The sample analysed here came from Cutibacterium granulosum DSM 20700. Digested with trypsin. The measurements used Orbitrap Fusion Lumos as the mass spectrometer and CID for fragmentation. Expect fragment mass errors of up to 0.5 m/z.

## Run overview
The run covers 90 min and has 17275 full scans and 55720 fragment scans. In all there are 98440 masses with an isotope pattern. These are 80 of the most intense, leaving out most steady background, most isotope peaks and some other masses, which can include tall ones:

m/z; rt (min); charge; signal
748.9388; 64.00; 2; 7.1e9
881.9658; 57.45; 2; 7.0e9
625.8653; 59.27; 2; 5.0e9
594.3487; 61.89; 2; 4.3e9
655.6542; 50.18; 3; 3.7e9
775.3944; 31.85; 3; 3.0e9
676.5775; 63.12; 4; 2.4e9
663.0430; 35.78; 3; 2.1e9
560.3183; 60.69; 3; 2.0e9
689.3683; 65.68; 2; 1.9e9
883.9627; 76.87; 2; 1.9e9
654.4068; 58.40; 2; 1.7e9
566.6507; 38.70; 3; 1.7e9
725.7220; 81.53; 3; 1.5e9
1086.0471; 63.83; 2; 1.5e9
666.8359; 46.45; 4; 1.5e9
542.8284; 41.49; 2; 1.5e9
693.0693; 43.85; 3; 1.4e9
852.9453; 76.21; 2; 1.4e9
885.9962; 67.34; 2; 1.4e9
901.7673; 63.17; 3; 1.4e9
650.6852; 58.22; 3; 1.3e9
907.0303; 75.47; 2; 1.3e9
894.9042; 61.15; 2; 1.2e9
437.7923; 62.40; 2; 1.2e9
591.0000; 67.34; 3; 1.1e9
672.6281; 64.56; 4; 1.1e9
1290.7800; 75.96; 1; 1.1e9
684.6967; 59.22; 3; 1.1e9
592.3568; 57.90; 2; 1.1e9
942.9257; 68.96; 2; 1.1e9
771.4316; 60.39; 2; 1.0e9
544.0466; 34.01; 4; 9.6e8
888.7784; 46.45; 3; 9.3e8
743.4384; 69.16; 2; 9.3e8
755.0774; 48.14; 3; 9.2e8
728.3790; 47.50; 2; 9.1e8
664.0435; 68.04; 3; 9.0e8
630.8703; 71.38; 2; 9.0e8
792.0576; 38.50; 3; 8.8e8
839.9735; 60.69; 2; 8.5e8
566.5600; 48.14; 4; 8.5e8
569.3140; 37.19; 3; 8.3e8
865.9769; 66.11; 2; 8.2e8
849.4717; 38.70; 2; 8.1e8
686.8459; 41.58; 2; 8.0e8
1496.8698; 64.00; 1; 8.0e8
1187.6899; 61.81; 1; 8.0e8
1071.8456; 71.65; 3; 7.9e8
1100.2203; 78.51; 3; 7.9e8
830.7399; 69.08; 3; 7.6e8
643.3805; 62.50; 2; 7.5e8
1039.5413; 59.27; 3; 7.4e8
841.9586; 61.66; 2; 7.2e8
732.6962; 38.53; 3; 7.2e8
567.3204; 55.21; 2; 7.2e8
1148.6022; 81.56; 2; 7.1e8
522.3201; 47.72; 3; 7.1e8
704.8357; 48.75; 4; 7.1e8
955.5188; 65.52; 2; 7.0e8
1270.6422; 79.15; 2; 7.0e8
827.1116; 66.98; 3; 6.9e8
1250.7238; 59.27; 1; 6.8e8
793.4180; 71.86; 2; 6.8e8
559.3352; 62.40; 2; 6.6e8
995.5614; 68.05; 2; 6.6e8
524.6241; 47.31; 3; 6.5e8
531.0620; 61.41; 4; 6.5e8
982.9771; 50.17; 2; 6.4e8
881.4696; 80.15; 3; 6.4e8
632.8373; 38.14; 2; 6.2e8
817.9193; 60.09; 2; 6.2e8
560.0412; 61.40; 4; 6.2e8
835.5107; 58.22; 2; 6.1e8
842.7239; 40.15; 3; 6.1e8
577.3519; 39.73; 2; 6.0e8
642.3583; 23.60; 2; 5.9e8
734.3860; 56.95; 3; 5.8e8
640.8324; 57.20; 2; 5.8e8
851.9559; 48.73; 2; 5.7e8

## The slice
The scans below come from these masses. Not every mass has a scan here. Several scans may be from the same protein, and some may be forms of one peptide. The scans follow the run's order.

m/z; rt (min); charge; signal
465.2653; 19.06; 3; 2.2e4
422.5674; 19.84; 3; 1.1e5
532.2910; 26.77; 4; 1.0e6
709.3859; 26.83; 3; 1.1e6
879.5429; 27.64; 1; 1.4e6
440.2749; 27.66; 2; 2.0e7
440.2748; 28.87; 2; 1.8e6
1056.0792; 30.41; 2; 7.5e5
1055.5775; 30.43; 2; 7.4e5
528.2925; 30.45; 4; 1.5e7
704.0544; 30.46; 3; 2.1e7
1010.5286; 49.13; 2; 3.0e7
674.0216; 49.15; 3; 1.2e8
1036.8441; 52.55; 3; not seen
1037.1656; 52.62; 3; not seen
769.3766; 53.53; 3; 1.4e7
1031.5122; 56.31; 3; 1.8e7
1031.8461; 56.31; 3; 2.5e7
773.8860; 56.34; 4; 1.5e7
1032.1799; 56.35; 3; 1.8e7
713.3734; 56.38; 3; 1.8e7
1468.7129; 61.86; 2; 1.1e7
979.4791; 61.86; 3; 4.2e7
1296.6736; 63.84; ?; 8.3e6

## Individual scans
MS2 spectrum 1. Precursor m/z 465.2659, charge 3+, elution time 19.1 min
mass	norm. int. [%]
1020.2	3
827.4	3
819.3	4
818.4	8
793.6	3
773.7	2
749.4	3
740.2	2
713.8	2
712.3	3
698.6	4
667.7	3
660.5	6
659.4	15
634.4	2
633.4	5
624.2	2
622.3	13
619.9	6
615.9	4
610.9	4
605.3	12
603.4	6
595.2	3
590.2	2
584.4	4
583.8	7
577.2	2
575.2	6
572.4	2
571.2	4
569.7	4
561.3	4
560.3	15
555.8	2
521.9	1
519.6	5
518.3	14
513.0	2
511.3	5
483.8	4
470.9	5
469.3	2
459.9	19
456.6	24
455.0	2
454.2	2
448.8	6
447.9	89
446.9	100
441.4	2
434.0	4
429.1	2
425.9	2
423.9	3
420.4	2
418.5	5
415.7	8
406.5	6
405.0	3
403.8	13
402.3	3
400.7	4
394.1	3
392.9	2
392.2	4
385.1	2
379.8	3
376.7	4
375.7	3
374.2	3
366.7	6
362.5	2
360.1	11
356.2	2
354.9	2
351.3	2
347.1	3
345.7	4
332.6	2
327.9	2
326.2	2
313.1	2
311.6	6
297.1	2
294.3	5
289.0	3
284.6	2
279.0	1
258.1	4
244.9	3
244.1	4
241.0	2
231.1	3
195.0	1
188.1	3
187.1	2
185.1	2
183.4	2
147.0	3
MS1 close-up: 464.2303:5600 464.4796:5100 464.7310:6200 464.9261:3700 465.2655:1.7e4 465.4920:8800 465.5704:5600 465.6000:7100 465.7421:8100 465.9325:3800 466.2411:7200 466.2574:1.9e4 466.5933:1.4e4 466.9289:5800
Possible sequences: no reliable match

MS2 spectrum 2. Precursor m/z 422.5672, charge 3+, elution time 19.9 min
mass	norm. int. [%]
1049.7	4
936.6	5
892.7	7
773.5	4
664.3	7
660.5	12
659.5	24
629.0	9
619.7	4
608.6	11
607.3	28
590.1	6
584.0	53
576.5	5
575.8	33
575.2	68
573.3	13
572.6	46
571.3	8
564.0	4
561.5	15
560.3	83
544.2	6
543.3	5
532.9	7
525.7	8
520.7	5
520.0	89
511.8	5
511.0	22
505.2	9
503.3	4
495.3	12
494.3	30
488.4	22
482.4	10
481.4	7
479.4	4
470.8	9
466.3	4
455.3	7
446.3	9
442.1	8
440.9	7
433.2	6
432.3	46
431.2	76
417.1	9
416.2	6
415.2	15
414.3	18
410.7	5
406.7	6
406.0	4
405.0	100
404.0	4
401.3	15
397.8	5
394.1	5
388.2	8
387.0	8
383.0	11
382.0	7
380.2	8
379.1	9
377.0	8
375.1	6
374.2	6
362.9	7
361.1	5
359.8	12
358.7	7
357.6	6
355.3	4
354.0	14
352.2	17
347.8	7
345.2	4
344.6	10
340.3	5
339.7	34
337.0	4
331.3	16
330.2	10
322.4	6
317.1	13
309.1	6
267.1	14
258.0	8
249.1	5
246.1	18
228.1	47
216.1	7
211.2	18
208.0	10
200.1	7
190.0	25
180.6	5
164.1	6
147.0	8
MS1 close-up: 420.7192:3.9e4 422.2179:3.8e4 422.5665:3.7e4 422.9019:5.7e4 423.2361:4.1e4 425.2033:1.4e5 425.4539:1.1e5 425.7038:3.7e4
Possible sequences: {"VQEHLVGEVQK": "98%"}
Protein: DNA-directed RNA polymerase subunit beta' (rpoC, A0A9X5LVD1)
Matched peaks: 147.0 y1; 374.2 y3; 503.3 y4; 659.5 y6; 330.2 y6^2+; 455.3 y8^2+; 520.0 y9^2+; 584.0 y10^2+; 228.1 b2; 494.3 b4; 607.3 b5; 543.3 y5-NH3; 211.2 b2-NH3; 200.1 a2; 560.3 y5 or b10^2+; 495.3 b4 13C; 660.5 y6 13C

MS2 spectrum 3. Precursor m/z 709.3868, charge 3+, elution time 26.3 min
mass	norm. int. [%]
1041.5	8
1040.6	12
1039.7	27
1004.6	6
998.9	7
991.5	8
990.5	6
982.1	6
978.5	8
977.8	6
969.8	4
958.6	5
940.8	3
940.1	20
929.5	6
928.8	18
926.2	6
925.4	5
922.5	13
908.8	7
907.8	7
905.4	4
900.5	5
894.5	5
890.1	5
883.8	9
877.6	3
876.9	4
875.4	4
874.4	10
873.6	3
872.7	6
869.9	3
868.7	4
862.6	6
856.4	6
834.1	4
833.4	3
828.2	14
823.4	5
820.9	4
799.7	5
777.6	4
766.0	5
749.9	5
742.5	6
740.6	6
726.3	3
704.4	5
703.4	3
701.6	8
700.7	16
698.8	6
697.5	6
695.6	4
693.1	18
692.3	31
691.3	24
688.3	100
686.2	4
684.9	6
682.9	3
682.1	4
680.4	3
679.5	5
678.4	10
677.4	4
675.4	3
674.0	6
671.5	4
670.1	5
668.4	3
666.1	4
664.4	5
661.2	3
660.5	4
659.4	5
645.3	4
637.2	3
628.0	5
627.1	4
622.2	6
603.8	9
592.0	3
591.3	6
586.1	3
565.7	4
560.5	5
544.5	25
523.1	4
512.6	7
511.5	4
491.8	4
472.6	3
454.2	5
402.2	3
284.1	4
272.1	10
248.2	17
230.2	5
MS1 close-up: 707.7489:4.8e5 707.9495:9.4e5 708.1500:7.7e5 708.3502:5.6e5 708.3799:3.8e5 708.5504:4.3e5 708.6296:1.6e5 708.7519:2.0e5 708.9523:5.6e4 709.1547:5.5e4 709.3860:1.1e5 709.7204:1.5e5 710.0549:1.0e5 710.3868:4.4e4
Possible sequences: {"TAVAEGGRPAEGRPVLM(+15.99)GITK": "99%"}
Protein: DNA-directed RNA polymerase subunit beta' (rpoC, A0A9X5LVD1)
Matched peaks: 248.2 y2; 678.4 y6; 874.4 y8; 544.5 y10^2+; 828.2 y16^2+; 272.1 b3; 742.5 b8; 1039.7 b11; 940.1 b19^2+; 883.8 b18^2+ or y17-H2O^2+; 679.5 y6 13C; 875.4 y8 13C; 1040.6 b11 13C

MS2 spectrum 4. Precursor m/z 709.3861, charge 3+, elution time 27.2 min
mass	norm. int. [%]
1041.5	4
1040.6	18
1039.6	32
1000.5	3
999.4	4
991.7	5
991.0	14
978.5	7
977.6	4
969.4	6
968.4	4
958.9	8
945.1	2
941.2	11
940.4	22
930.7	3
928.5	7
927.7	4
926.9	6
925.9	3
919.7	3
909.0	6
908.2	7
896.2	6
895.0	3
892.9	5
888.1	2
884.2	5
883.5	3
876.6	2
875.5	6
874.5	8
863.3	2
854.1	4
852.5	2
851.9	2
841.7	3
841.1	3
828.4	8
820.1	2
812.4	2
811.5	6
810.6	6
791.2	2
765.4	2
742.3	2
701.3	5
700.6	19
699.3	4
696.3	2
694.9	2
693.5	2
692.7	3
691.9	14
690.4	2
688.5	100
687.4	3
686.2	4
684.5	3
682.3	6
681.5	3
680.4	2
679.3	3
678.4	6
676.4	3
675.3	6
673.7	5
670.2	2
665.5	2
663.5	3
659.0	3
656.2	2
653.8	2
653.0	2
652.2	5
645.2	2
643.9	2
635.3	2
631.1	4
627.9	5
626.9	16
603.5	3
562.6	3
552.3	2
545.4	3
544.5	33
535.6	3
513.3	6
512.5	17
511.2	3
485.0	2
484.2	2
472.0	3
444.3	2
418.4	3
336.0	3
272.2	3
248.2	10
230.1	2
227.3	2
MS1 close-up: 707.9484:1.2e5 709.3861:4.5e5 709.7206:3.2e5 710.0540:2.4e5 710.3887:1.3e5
The same precursor as scan 3. The peaks in common include scan 3's b8, b11, b19^2+, y2, y6, y8, y10^2+ and y16^2+.
Possible sequences: {"TAVAEGGRPAEGRPVLM(+15.99)GITK": "99%"}
Protein: DNA-directed RNA polymerase subunit beta' (rpoC, A0A9X5LVD1)
Matched peaks: 248.2 y2; 678.4 y6; 874.5 y8; 544.5 y10^2+; 828.4 y16^2+; 272.2 b3; 742.3 b8; 1039.6 b11; 626.9 b13^2+; 940.4 b19^2+; 991.0 b20^2+; 679.3 y6 13C; 1040.6 b11 13C

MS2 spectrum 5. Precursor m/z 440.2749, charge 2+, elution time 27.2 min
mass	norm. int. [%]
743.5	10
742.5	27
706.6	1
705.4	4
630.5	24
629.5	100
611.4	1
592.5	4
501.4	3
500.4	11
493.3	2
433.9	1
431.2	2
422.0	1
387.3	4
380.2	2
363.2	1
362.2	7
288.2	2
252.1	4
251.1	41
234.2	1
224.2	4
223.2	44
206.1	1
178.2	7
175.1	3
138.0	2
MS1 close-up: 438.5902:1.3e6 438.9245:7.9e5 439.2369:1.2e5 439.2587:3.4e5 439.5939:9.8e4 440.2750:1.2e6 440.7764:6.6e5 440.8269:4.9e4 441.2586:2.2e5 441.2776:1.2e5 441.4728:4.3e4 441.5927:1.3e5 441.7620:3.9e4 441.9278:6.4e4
Possible sequences: {"HIEIVIR": "99%"}
Protein: DNA-directed RNA polymerase subunit beta' (rpoC, A0A9X5LVD1)
Matched peaks: 175.1 y1; 288.2 y2; 387.3 y3; 500.4 y4; 629.5 y5; 742.5 y6; 251.1 b2; 380.2 b3; 493.3 b4; 592.5 b5; 705.4 b6; 611.4 y5-H2O; 362.2 b3-H2O; 223.2 a2; 431.2 precursor-H2O^2+; 363.2 b3-H2O 13C; 501.4 y4 13C; 630.5 y5 13C; 706.6 b6 13C; 743.5 y6 13C

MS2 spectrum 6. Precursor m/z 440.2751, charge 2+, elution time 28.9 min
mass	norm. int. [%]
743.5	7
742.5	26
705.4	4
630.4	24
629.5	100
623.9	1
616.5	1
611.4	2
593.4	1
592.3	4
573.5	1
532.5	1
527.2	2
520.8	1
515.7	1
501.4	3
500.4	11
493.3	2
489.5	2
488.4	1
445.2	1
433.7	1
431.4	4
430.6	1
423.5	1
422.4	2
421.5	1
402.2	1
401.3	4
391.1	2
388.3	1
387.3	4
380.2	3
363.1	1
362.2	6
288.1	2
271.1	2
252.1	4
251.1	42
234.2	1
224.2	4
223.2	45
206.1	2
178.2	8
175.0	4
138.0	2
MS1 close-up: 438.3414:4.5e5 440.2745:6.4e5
The same precursor as scan 5, but 2 min later. The peaks in common include scan 5's b4, b5, b6, y1, y3, y4, y5 and y6.
Possible sequences: {"HIEIVIR": "99%"}
Protein: DNA-directed RNA polymerase subunit beta' (rpoC, A0A9X5LVD1)
Matched peaks: 175.0 y1; 387.3 y3; 500.4 y4; 629.5 y5; 742.5 y6; 251.1 b2; 380.2 b3; 493.3 b4; 592.3 b5; 705.4 b6; 362.2 b3-H2O; 223.2 a2; 431.4 precursor-H2O^2+; 363.1 b3-H2O 13C; 388.3 y3 13C; 501.4 y4 13C; 593.4 b5 13C; 630.4 y5 13C; 743.5 y6 13C

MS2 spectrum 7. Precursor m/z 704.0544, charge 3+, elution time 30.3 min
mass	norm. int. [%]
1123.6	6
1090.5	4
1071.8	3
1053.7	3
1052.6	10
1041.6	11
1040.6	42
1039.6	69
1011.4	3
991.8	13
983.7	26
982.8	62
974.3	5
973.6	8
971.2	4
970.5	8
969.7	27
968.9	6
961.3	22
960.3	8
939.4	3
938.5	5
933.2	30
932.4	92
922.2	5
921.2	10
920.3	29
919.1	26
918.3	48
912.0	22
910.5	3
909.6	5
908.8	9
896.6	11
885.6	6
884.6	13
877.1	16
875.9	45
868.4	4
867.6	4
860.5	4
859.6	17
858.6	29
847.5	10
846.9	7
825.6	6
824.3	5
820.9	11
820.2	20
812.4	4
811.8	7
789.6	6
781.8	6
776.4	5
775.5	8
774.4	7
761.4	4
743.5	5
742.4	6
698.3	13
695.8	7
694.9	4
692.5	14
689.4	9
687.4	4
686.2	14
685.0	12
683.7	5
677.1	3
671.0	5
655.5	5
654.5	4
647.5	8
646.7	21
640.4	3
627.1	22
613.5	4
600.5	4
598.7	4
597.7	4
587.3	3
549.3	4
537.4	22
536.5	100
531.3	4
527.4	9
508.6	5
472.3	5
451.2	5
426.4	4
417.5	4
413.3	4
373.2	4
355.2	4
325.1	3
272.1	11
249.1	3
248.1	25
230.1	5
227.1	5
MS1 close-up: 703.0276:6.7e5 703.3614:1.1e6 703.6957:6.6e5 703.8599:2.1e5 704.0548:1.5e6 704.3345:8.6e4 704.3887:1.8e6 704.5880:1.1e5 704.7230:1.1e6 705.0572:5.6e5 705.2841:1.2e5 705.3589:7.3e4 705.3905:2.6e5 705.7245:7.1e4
Against scan 4, this peptide measures about 16.00 Da lighter. Recurring here: scan 4's b3, b8, b11, b13^2+ and y2. Shifted by that mass, divided by the ion's charge: that scan's b19^2+ to 932.4, b20^2+ to 982.8, y8 to 858.6, y10^2+ to 536.5, y16^2+ to 820.2.
Possible sequences: {"TAVAEGGRPAEGRPVLMGITK": "99%"}
Protein: DNA-directed RNA polymerase subunit beta' (rpoC, A0A9X5LVD1)
Matched peaks: 248.1 y2; 549.3 y5; 761.4 y7; 858.6 y8; 1071.8 y10; 536.5 y10^2+; 685.0 y13^2+; 820.2 y16^2+; 884.6 y17^2+; 920.3 y18^2+; 969.7 y19^2+; 272.1 b3; 472.3 b5; 742.4 b8; 1039.6 b11; 627.1 b13^2+; 875.9 b18^2+; 932.4 b19^2+; 982.8 b20^2+; 230.1 y2-H2O; 527.4 y10-H2O^2+; 698.3 precursor-H2O^3+; 859.6 y8 13C; 1040.6 b11 13C

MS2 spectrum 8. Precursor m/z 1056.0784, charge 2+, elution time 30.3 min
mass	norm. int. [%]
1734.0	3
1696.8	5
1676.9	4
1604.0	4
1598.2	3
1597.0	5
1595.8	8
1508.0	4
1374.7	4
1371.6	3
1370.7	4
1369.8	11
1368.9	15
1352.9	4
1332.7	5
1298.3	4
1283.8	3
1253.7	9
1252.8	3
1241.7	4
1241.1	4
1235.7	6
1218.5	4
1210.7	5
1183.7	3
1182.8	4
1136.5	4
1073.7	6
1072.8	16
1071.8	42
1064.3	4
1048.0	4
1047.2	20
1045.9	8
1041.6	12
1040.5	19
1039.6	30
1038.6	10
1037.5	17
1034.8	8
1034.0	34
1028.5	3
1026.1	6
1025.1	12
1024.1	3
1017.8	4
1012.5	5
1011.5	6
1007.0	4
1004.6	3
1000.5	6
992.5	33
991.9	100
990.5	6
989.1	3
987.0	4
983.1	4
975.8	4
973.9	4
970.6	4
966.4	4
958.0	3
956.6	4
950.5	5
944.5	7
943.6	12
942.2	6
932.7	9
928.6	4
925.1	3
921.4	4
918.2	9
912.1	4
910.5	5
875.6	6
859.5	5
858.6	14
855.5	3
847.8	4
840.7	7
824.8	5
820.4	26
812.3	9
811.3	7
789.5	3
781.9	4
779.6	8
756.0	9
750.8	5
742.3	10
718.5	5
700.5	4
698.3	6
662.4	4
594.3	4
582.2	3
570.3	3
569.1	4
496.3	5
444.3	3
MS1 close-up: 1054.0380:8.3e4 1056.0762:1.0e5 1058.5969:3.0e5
Possible sequences: {"TAVAEGGRPAEGRPVLMGITK at M+1": "85%"}
Protein: DNA-directed RNA polymerase subunit beta' (rpoC, A0A9X5LVD1)
Matched peaks: 858.6 y8; 1071.8 y10; 1368.9 y13; 820.4 y16^2+; 742.3 b8; 910.5 b10; 1039.6 b11; 1252.8 b13; 840.7 y8-H2O; 1182.8 y11-H2O; 1508.0 y14-NH3; 1235.7 b13-NH3; 1332.7 b14-NH3; 444.3 a5; 859.5 y8 13C; 1040.5 b11 13C; 1072.8 y10 13C; 1369.8 y13 13C

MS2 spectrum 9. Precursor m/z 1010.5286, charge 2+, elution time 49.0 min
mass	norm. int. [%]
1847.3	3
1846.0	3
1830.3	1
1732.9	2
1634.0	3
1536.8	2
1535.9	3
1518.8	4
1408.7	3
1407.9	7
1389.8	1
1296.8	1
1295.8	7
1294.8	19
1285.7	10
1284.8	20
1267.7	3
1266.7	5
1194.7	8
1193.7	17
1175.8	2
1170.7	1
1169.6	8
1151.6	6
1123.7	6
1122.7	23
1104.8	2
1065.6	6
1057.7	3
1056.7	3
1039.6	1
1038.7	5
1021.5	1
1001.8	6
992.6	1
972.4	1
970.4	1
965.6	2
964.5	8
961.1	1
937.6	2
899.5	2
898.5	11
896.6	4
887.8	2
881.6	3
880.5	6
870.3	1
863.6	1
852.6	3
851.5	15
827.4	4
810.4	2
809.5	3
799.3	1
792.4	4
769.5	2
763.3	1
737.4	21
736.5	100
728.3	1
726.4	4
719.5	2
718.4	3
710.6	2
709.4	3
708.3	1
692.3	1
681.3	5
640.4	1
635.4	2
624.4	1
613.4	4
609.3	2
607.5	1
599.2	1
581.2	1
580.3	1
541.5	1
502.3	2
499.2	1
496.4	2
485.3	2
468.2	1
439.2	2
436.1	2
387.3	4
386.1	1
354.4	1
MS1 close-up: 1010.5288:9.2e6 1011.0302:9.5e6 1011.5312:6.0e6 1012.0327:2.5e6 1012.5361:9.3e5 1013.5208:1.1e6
Possible sequences: {"VEAGQQLTAGTLDPHDVLR": "99%"}
Protein: DNA-directed RNA polymerase subunit beta' (rpoC, A0A9X5LVD1)
Matched peaks: 387.3 y3; 502.3 y4; 736.5 y6; 851.5 y7; 964.5 y8; 1065.6 y9; 1122.7 y10; 1193.7 y11; 1294.8 y12; 1407.9 y13; 1535.9 y14; 896.6 y17^2+; 613.4 b6; 726.4 b7; 827.4 b8; 898.5 b9; 1056.7 b11; 1169.6 b12; 1284.8 b13; 1634.0 b16; 1732.9 b17; 1846.0 b18; 718.4 y6-H2O; 709.4 b7-NH3; 809.5 b8-H2O; 880.5 b9-H2O; 1038.7 b11-H2O; 1151.6 b12-H2O; 1266.7 b13-H2O; 1001.8 precursor-H2O^2+; 737.4 y6 13C; 810.4 b8-H2O 13C; 852.6 y7 13C; 899.5 b9 13C; 965.6 y8 13C; 1123.7 y10 13C; 1170.7 b12 13C; 1194.7 y11 13C; 1285.7 b13 13C; 1295.8 y12 13C; 1408.7 y13 13C; 1536.8 y14 13C

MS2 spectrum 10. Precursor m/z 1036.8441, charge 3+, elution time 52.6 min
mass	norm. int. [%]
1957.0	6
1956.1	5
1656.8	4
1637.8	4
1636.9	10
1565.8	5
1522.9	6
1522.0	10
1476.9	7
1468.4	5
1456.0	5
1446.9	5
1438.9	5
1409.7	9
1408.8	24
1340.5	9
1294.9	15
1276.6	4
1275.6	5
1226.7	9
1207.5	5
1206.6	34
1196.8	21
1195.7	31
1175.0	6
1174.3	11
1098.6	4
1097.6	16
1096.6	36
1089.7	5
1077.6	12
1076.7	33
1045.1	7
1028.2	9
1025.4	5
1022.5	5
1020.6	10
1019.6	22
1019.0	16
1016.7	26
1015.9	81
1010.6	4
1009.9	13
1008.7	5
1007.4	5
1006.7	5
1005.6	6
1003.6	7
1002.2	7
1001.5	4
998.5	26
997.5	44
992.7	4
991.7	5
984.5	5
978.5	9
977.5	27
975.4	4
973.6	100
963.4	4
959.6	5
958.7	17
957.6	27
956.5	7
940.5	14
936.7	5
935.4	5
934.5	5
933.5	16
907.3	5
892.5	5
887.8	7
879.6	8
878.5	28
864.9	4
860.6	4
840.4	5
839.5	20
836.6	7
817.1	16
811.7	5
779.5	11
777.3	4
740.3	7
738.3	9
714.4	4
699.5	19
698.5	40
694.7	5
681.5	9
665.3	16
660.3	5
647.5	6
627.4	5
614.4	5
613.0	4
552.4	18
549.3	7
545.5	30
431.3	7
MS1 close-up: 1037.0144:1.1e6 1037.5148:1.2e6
Possible sequences: {"RITVIDSGDTTM(+15.99)MPGELADRPLYEAANR": "45%", "RITVIDSGDTTMM(+15.99)PGELADRPLYEAANR": "45%"}
Too few site-determining ions to place the modification firmly.
Protein: DNA-directed RNA polymerase subunit beta' (rpoC, A0A9X5LVD1)
Matched peaks, taking the likeliest candidate: 431.3 y4; 933.5 y8; 1089.7 y9; 545.5 y9^2+; 1275.6 y11; 975.4 y17^2+; 1076.7 y19^2+; 1476.9 y27^2+; 698.5 b6; 957.6 b9; 1010.6 b19^2+; 681.5 b6-NH3; 940.5 b9-NH3; 699.5 b6 13C; 934.5 y8 13C; 958.7 b9 13C; 1276.6 y11 13C

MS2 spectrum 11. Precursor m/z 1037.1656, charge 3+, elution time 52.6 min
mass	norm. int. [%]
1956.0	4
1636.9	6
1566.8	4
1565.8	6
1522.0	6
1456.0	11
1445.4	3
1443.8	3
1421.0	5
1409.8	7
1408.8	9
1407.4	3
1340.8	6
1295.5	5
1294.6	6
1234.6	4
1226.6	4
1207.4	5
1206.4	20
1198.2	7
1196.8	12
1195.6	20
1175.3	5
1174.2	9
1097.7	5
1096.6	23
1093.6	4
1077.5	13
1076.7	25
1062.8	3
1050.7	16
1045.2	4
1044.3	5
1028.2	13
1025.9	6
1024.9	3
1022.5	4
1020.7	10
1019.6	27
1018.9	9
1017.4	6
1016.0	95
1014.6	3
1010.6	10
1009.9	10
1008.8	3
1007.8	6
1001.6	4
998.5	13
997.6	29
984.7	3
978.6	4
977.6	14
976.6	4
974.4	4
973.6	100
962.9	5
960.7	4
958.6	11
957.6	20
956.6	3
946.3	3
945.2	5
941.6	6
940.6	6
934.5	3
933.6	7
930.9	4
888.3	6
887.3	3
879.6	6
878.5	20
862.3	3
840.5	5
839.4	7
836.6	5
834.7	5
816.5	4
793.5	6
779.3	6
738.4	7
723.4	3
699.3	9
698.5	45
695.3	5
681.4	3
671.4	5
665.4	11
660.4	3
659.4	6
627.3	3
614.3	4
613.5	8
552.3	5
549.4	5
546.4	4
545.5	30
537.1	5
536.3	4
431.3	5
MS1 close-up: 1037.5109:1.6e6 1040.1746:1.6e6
Possible sequences: unidentified

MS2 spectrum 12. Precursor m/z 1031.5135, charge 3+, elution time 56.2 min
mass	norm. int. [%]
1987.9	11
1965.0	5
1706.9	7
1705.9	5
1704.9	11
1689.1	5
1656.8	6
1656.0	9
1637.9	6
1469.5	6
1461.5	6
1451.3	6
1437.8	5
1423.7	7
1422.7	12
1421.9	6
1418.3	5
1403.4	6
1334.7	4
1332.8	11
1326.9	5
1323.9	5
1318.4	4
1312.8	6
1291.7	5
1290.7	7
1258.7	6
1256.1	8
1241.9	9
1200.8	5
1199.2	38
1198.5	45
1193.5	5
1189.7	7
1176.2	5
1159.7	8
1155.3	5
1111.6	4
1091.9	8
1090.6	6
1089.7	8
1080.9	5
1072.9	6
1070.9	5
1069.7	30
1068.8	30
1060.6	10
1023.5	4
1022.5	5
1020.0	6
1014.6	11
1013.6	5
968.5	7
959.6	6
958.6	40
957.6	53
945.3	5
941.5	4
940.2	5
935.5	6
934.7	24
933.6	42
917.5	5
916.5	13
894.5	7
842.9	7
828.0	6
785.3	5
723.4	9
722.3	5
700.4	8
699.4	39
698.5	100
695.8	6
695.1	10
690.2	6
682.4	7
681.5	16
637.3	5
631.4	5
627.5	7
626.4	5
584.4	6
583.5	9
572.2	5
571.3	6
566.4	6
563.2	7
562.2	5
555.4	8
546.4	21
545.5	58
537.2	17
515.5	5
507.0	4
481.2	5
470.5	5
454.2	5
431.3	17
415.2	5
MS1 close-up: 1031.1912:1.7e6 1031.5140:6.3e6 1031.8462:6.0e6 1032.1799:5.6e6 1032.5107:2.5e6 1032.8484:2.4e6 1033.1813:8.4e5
Possible sequences: {"RITVIDSGDTTMMPGELADRPLYEAANR": "99%"}
Protein: DNA-directed RNA polymerase subunit beta' (rpoC, A0A9X5LVD1)
Matched peaks: 431.3 y4; 723.4 y6; 933.6 y8; 1089.7 y9; 545.5 y9^2+; 695.1 y12^2+; 1068.8 y19^2+; 1198.5 y22^2+; 470.5 b4; 583.5 b5; 698.5 b6; 957.6 b9; 1159.7 b11; 1290.7 b12; 1421.9 b13; 1704.9 b16; 945.3 b18^2+; 916.5 y8-NH3; 681.5 b6-NH3; 682.4 b6-NH3 13C; 699.4 b6 13C; 917.5 y8-NH3 13C; 934.7 y8 13C; 958.6 b9 13C; 1090.6 y9 13C; 1291.7 b12 13C; 1705.9 b16 13C

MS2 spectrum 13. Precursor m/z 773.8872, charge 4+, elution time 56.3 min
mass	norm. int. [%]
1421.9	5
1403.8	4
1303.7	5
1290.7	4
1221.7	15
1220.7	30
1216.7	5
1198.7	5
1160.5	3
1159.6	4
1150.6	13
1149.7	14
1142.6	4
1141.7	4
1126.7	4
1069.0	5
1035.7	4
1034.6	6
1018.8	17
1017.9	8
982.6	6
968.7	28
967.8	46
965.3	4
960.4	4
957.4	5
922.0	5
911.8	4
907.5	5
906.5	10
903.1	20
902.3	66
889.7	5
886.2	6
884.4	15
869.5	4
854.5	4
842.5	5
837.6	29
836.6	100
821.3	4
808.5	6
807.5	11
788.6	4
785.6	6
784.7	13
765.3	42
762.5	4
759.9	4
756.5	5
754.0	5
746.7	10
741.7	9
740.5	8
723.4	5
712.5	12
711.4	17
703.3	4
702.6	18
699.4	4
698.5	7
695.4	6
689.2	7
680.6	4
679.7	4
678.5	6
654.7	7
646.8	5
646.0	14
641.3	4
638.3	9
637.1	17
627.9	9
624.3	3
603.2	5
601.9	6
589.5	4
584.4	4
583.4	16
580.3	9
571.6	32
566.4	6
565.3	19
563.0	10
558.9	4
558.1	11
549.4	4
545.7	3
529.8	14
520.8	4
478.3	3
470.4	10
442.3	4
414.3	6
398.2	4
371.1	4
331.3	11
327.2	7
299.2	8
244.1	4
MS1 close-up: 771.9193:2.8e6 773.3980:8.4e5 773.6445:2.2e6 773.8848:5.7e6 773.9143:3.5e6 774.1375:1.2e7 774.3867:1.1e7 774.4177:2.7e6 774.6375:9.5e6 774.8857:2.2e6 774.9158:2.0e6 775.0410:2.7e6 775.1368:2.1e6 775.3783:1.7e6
Same neutral mass as scan 12, at another charge and at about the same time. Shared peaks include scan 12's b4, b5, b6, b9, b11, b12 and y6.
Possible sequences: {"RITVIDSGDTTMMPGELADRPLYEAANR": "99%"}
Protein: DNA-directed RNA polymerase subunit beta' (rpoC, A0A9X5LVD1)
Matched peaks: 723.4 y6; 558.1 y15^3+; 902.3 y16^2+; 967.8 y17^2+; 371.1 b3; 470.4 b4; 583.4 b5; 698.5 b6; 842.5 b8; 957.4 b9; 529.8 b10^2+; 1159.6 b11; 580.3 b11^2+; 1290.7 b12; 646.0 b12^2+; 711.4 b13^2+; 565.3 b5-H2O; 1141.7 b11-H2O; 836.6 y15^2+ or y7; 584.4 b5 13C; 699.4 b6 13C; 1160.5 b11 13C

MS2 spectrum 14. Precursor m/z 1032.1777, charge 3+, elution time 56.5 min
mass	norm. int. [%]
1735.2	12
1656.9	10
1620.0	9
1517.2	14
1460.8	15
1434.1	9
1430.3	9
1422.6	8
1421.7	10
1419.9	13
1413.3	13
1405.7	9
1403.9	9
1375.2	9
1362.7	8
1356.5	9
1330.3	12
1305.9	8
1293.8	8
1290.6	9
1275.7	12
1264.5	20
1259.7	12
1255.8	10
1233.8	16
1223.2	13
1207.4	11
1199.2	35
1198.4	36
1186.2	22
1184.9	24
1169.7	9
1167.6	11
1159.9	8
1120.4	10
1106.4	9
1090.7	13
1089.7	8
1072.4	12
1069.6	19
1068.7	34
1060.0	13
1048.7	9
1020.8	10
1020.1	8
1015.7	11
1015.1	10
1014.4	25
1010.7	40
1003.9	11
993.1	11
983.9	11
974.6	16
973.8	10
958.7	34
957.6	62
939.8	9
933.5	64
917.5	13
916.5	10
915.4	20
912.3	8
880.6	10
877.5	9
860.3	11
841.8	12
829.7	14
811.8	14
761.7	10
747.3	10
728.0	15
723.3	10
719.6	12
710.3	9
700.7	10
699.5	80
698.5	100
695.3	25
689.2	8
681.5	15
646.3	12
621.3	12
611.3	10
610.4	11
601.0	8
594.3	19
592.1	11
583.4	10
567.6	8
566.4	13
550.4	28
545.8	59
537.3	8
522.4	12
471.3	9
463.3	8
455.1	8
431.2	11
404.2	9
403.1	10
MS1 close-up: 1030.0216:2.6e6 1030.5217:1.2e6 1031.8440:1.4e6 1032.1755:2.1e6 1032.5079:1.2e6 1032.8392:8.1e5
Possible sequences: {"RITVIDSGDTTMMPGELADRPLYEAANR at M+2": "90%"}
Protein: DNA-directed RNA polymerase subunit beta' (rpoC, A0A9X5LVD1)
Matched peaks: 431.2 y4; 723.3 y6; 933.5 y8; 1089.7 y9; 545.8 y9^2+; 1275.7 y11; 1068.7 y19^2+; 1198.4 y22^2+; 1255.8 y23^2+; 583.4 b5; 698.5 b6; 957.6 b9; 1290.6 b12; 1421.7 b13; 566.4 b5-NH3; 681.5 b6-NH3; 958.7 b9 13C; 1422.6 b13 13C

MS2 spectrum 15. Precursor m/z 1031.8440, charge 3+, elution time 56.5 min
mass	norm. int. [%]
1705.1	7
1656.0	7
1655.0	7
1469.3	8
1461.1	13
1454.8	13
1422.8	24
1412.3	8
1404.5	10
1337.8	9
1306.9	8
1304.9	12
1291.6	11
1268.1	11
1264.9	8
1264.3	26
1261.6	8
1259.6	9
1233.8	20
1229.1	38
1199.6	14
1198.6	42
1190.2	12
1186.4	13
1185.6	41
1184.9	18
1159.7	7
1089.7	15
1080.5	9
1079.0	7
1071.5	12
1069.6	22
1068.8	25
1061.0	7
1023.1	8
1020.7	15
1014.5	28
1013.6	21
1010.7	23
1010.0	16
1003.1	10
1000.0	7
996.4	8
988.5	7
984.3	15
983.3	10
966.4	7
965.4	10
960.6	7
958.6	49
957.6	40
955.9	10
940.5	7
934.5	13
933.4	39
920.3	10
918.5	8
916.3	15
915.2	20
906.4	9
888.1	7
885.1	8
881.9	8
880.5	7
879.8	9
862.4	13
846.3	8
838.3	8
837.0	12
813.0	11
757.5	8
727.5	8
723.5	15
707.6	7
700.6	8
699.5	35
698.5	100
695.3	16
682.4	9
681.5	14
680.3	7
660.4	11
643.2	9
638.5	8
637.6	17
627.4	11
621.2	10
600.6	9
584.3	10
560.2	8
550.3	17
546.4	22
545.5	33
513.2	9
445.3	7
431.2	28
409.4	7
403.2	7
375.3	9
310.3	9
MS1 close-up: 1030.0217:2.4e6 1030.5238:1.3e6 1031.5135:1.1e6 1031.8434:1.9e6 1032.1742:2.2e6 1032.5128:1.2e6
Possible sequences: none found

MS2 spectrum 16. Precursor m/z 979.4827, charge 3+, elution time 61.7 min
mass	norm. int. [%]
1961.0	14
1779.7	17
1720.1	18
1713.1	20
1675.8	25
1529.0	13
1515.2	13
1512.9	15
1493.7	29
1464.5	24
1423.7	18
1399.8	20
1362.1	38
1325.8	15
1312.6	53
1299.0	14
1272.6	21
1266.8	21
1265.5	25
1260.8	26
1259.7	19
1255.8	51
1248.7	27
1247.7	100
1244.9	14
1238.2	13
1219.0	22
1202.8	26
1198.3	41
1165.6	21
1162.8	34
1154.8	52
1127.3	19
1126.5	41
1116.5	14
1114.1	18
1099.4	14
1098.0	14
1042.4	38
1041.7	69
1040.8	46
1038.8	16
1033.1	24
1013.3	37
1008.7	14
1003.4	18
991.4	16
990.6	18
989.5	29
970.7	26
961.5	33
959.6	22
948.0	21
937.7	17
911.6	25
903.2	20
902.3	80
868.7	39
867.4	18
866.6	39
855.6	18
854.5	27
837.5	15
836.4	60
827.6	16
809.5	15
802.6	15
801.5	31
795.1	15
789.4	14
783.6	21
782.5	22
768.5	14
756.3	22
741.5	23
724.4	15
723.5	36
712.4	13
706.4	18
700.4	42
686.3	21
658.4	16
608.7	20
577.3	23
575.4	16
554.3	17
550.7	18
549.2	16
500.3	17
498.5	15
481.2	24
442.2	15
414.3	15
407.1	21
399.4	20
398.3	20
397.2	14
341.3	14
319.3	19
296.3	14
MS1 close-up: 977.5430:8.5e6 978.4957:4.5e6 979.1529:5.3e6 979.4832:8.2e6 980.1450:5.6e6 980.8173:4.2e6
Against scan 12, the neutral mass is about 156.09 Da lighter. Shared peaks include that scan's y6 and y22^2+. Shifted by that mass: that scan's b9 to 801.5 (b8 here), b11 to 1003.4 (b10 here), b13 to 1265.5 (b12 here).
Possible sequences: {"ITVIDSGDTTMMPGELADRPLYEAANR": "90%"}
Protein: DNA-directed RNA polymerase subunit beta' (rpoC, A0A9X5LVD1)
Matched peaks: 723.5 y6; 836.4 y7; 902.3 y16^2+; 1126.5 y20^2+; 1154.8 y21^2+; 1198.3 y22^2+; 1255.8 y23^2+; 1312.6 y24^2+; 1362.1 y25^2+; 686.3 b7; 801.5 b8; 1003.4 b10; 1265.5 b12; 414.3 y4-NH3; 706.4 y6-NH3; 296.3 b3-H2O; 1116.5 b11-H2O; 1244.9 b23-H2O^2+; 658.4 a7; 724.4 y6 13C; 802.6 b8 13C; 837.5 y7 13C

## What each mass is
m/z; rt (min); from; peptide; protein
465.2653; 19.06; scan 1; unlabelled; -
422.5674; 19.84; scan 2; VQEHLVGEVQK; rpoC
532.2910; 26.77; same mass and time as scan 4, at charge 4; TAVAEGGRPAEGRPVLM(+15.99)GITK; rpoC
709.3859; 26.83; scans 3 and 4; TAVAEGGRPAEGRPVLM(+15.99)GITK; rpoC
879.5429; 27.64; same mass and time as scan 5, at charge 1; HIEIVIR; rpoC
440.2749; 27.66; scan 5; HIEIVIR; rpoC
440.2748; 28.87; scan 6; HIEIVIR; rpoC
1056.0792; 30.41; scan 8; TAVAEGGRPAEGRPVLMGITK at M+1; rpoC
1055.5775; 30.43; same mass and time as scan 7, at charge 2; TAVAEGGRPAEGRPVLMGITK; rpoC
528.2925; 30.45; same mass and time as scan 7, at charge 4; TAVAEGGRPAEGRPVLMGITK; rpoC
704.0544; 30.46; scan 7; TAVAEGGRPAEGRPVLMGITK; rpoC
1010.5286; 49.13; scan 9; VEAGQQLTAGTLDPHDVLR; rpoC
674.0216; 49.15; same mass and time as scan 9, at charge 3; VEAGQQLTAGTLDPHDVLR; rpoC
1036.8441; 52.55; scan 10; RITVIDSGDTTM(+15.99)MPGELADRPLYEAANR (site uncertain); rpoC
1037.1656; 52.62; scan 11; unlabelled; -
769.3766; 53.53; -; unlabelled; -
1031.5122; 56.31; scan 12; RITVIDSGDTTMMPGELADRPLYEAANR; rpoC
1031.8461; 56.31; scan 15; unlabelled; -
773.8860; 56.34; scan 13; RITVIDSGDTTMMPGELADRPLYEAANR; rpoC
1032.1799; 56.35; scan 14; RITVIDSGDTTMMPGELADRPLYEAANR at M+2; rpoC
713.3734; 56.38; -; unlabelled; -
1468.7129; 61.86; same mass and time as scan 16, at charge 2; ITVIDSGDTTMMPGELADRPLYEAANR; rpoC
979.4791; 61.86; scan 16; ITVIDSGDTTMMPGELADRPLYEAANR; rpoC
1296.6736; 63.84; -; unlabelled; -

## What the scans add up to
- Scans 2, 3, 4, 5, 6, 7, 8, 9, 10, 12, 13, 14 and 16: 6 peptides of DNA-directed RNA polymerase subunit beta' (rpoC, A0A9X5LVD1). These scans cover residues 1085-1103, 1110-1120, 1133-1139 and 1144-1192 of its 1293 residues.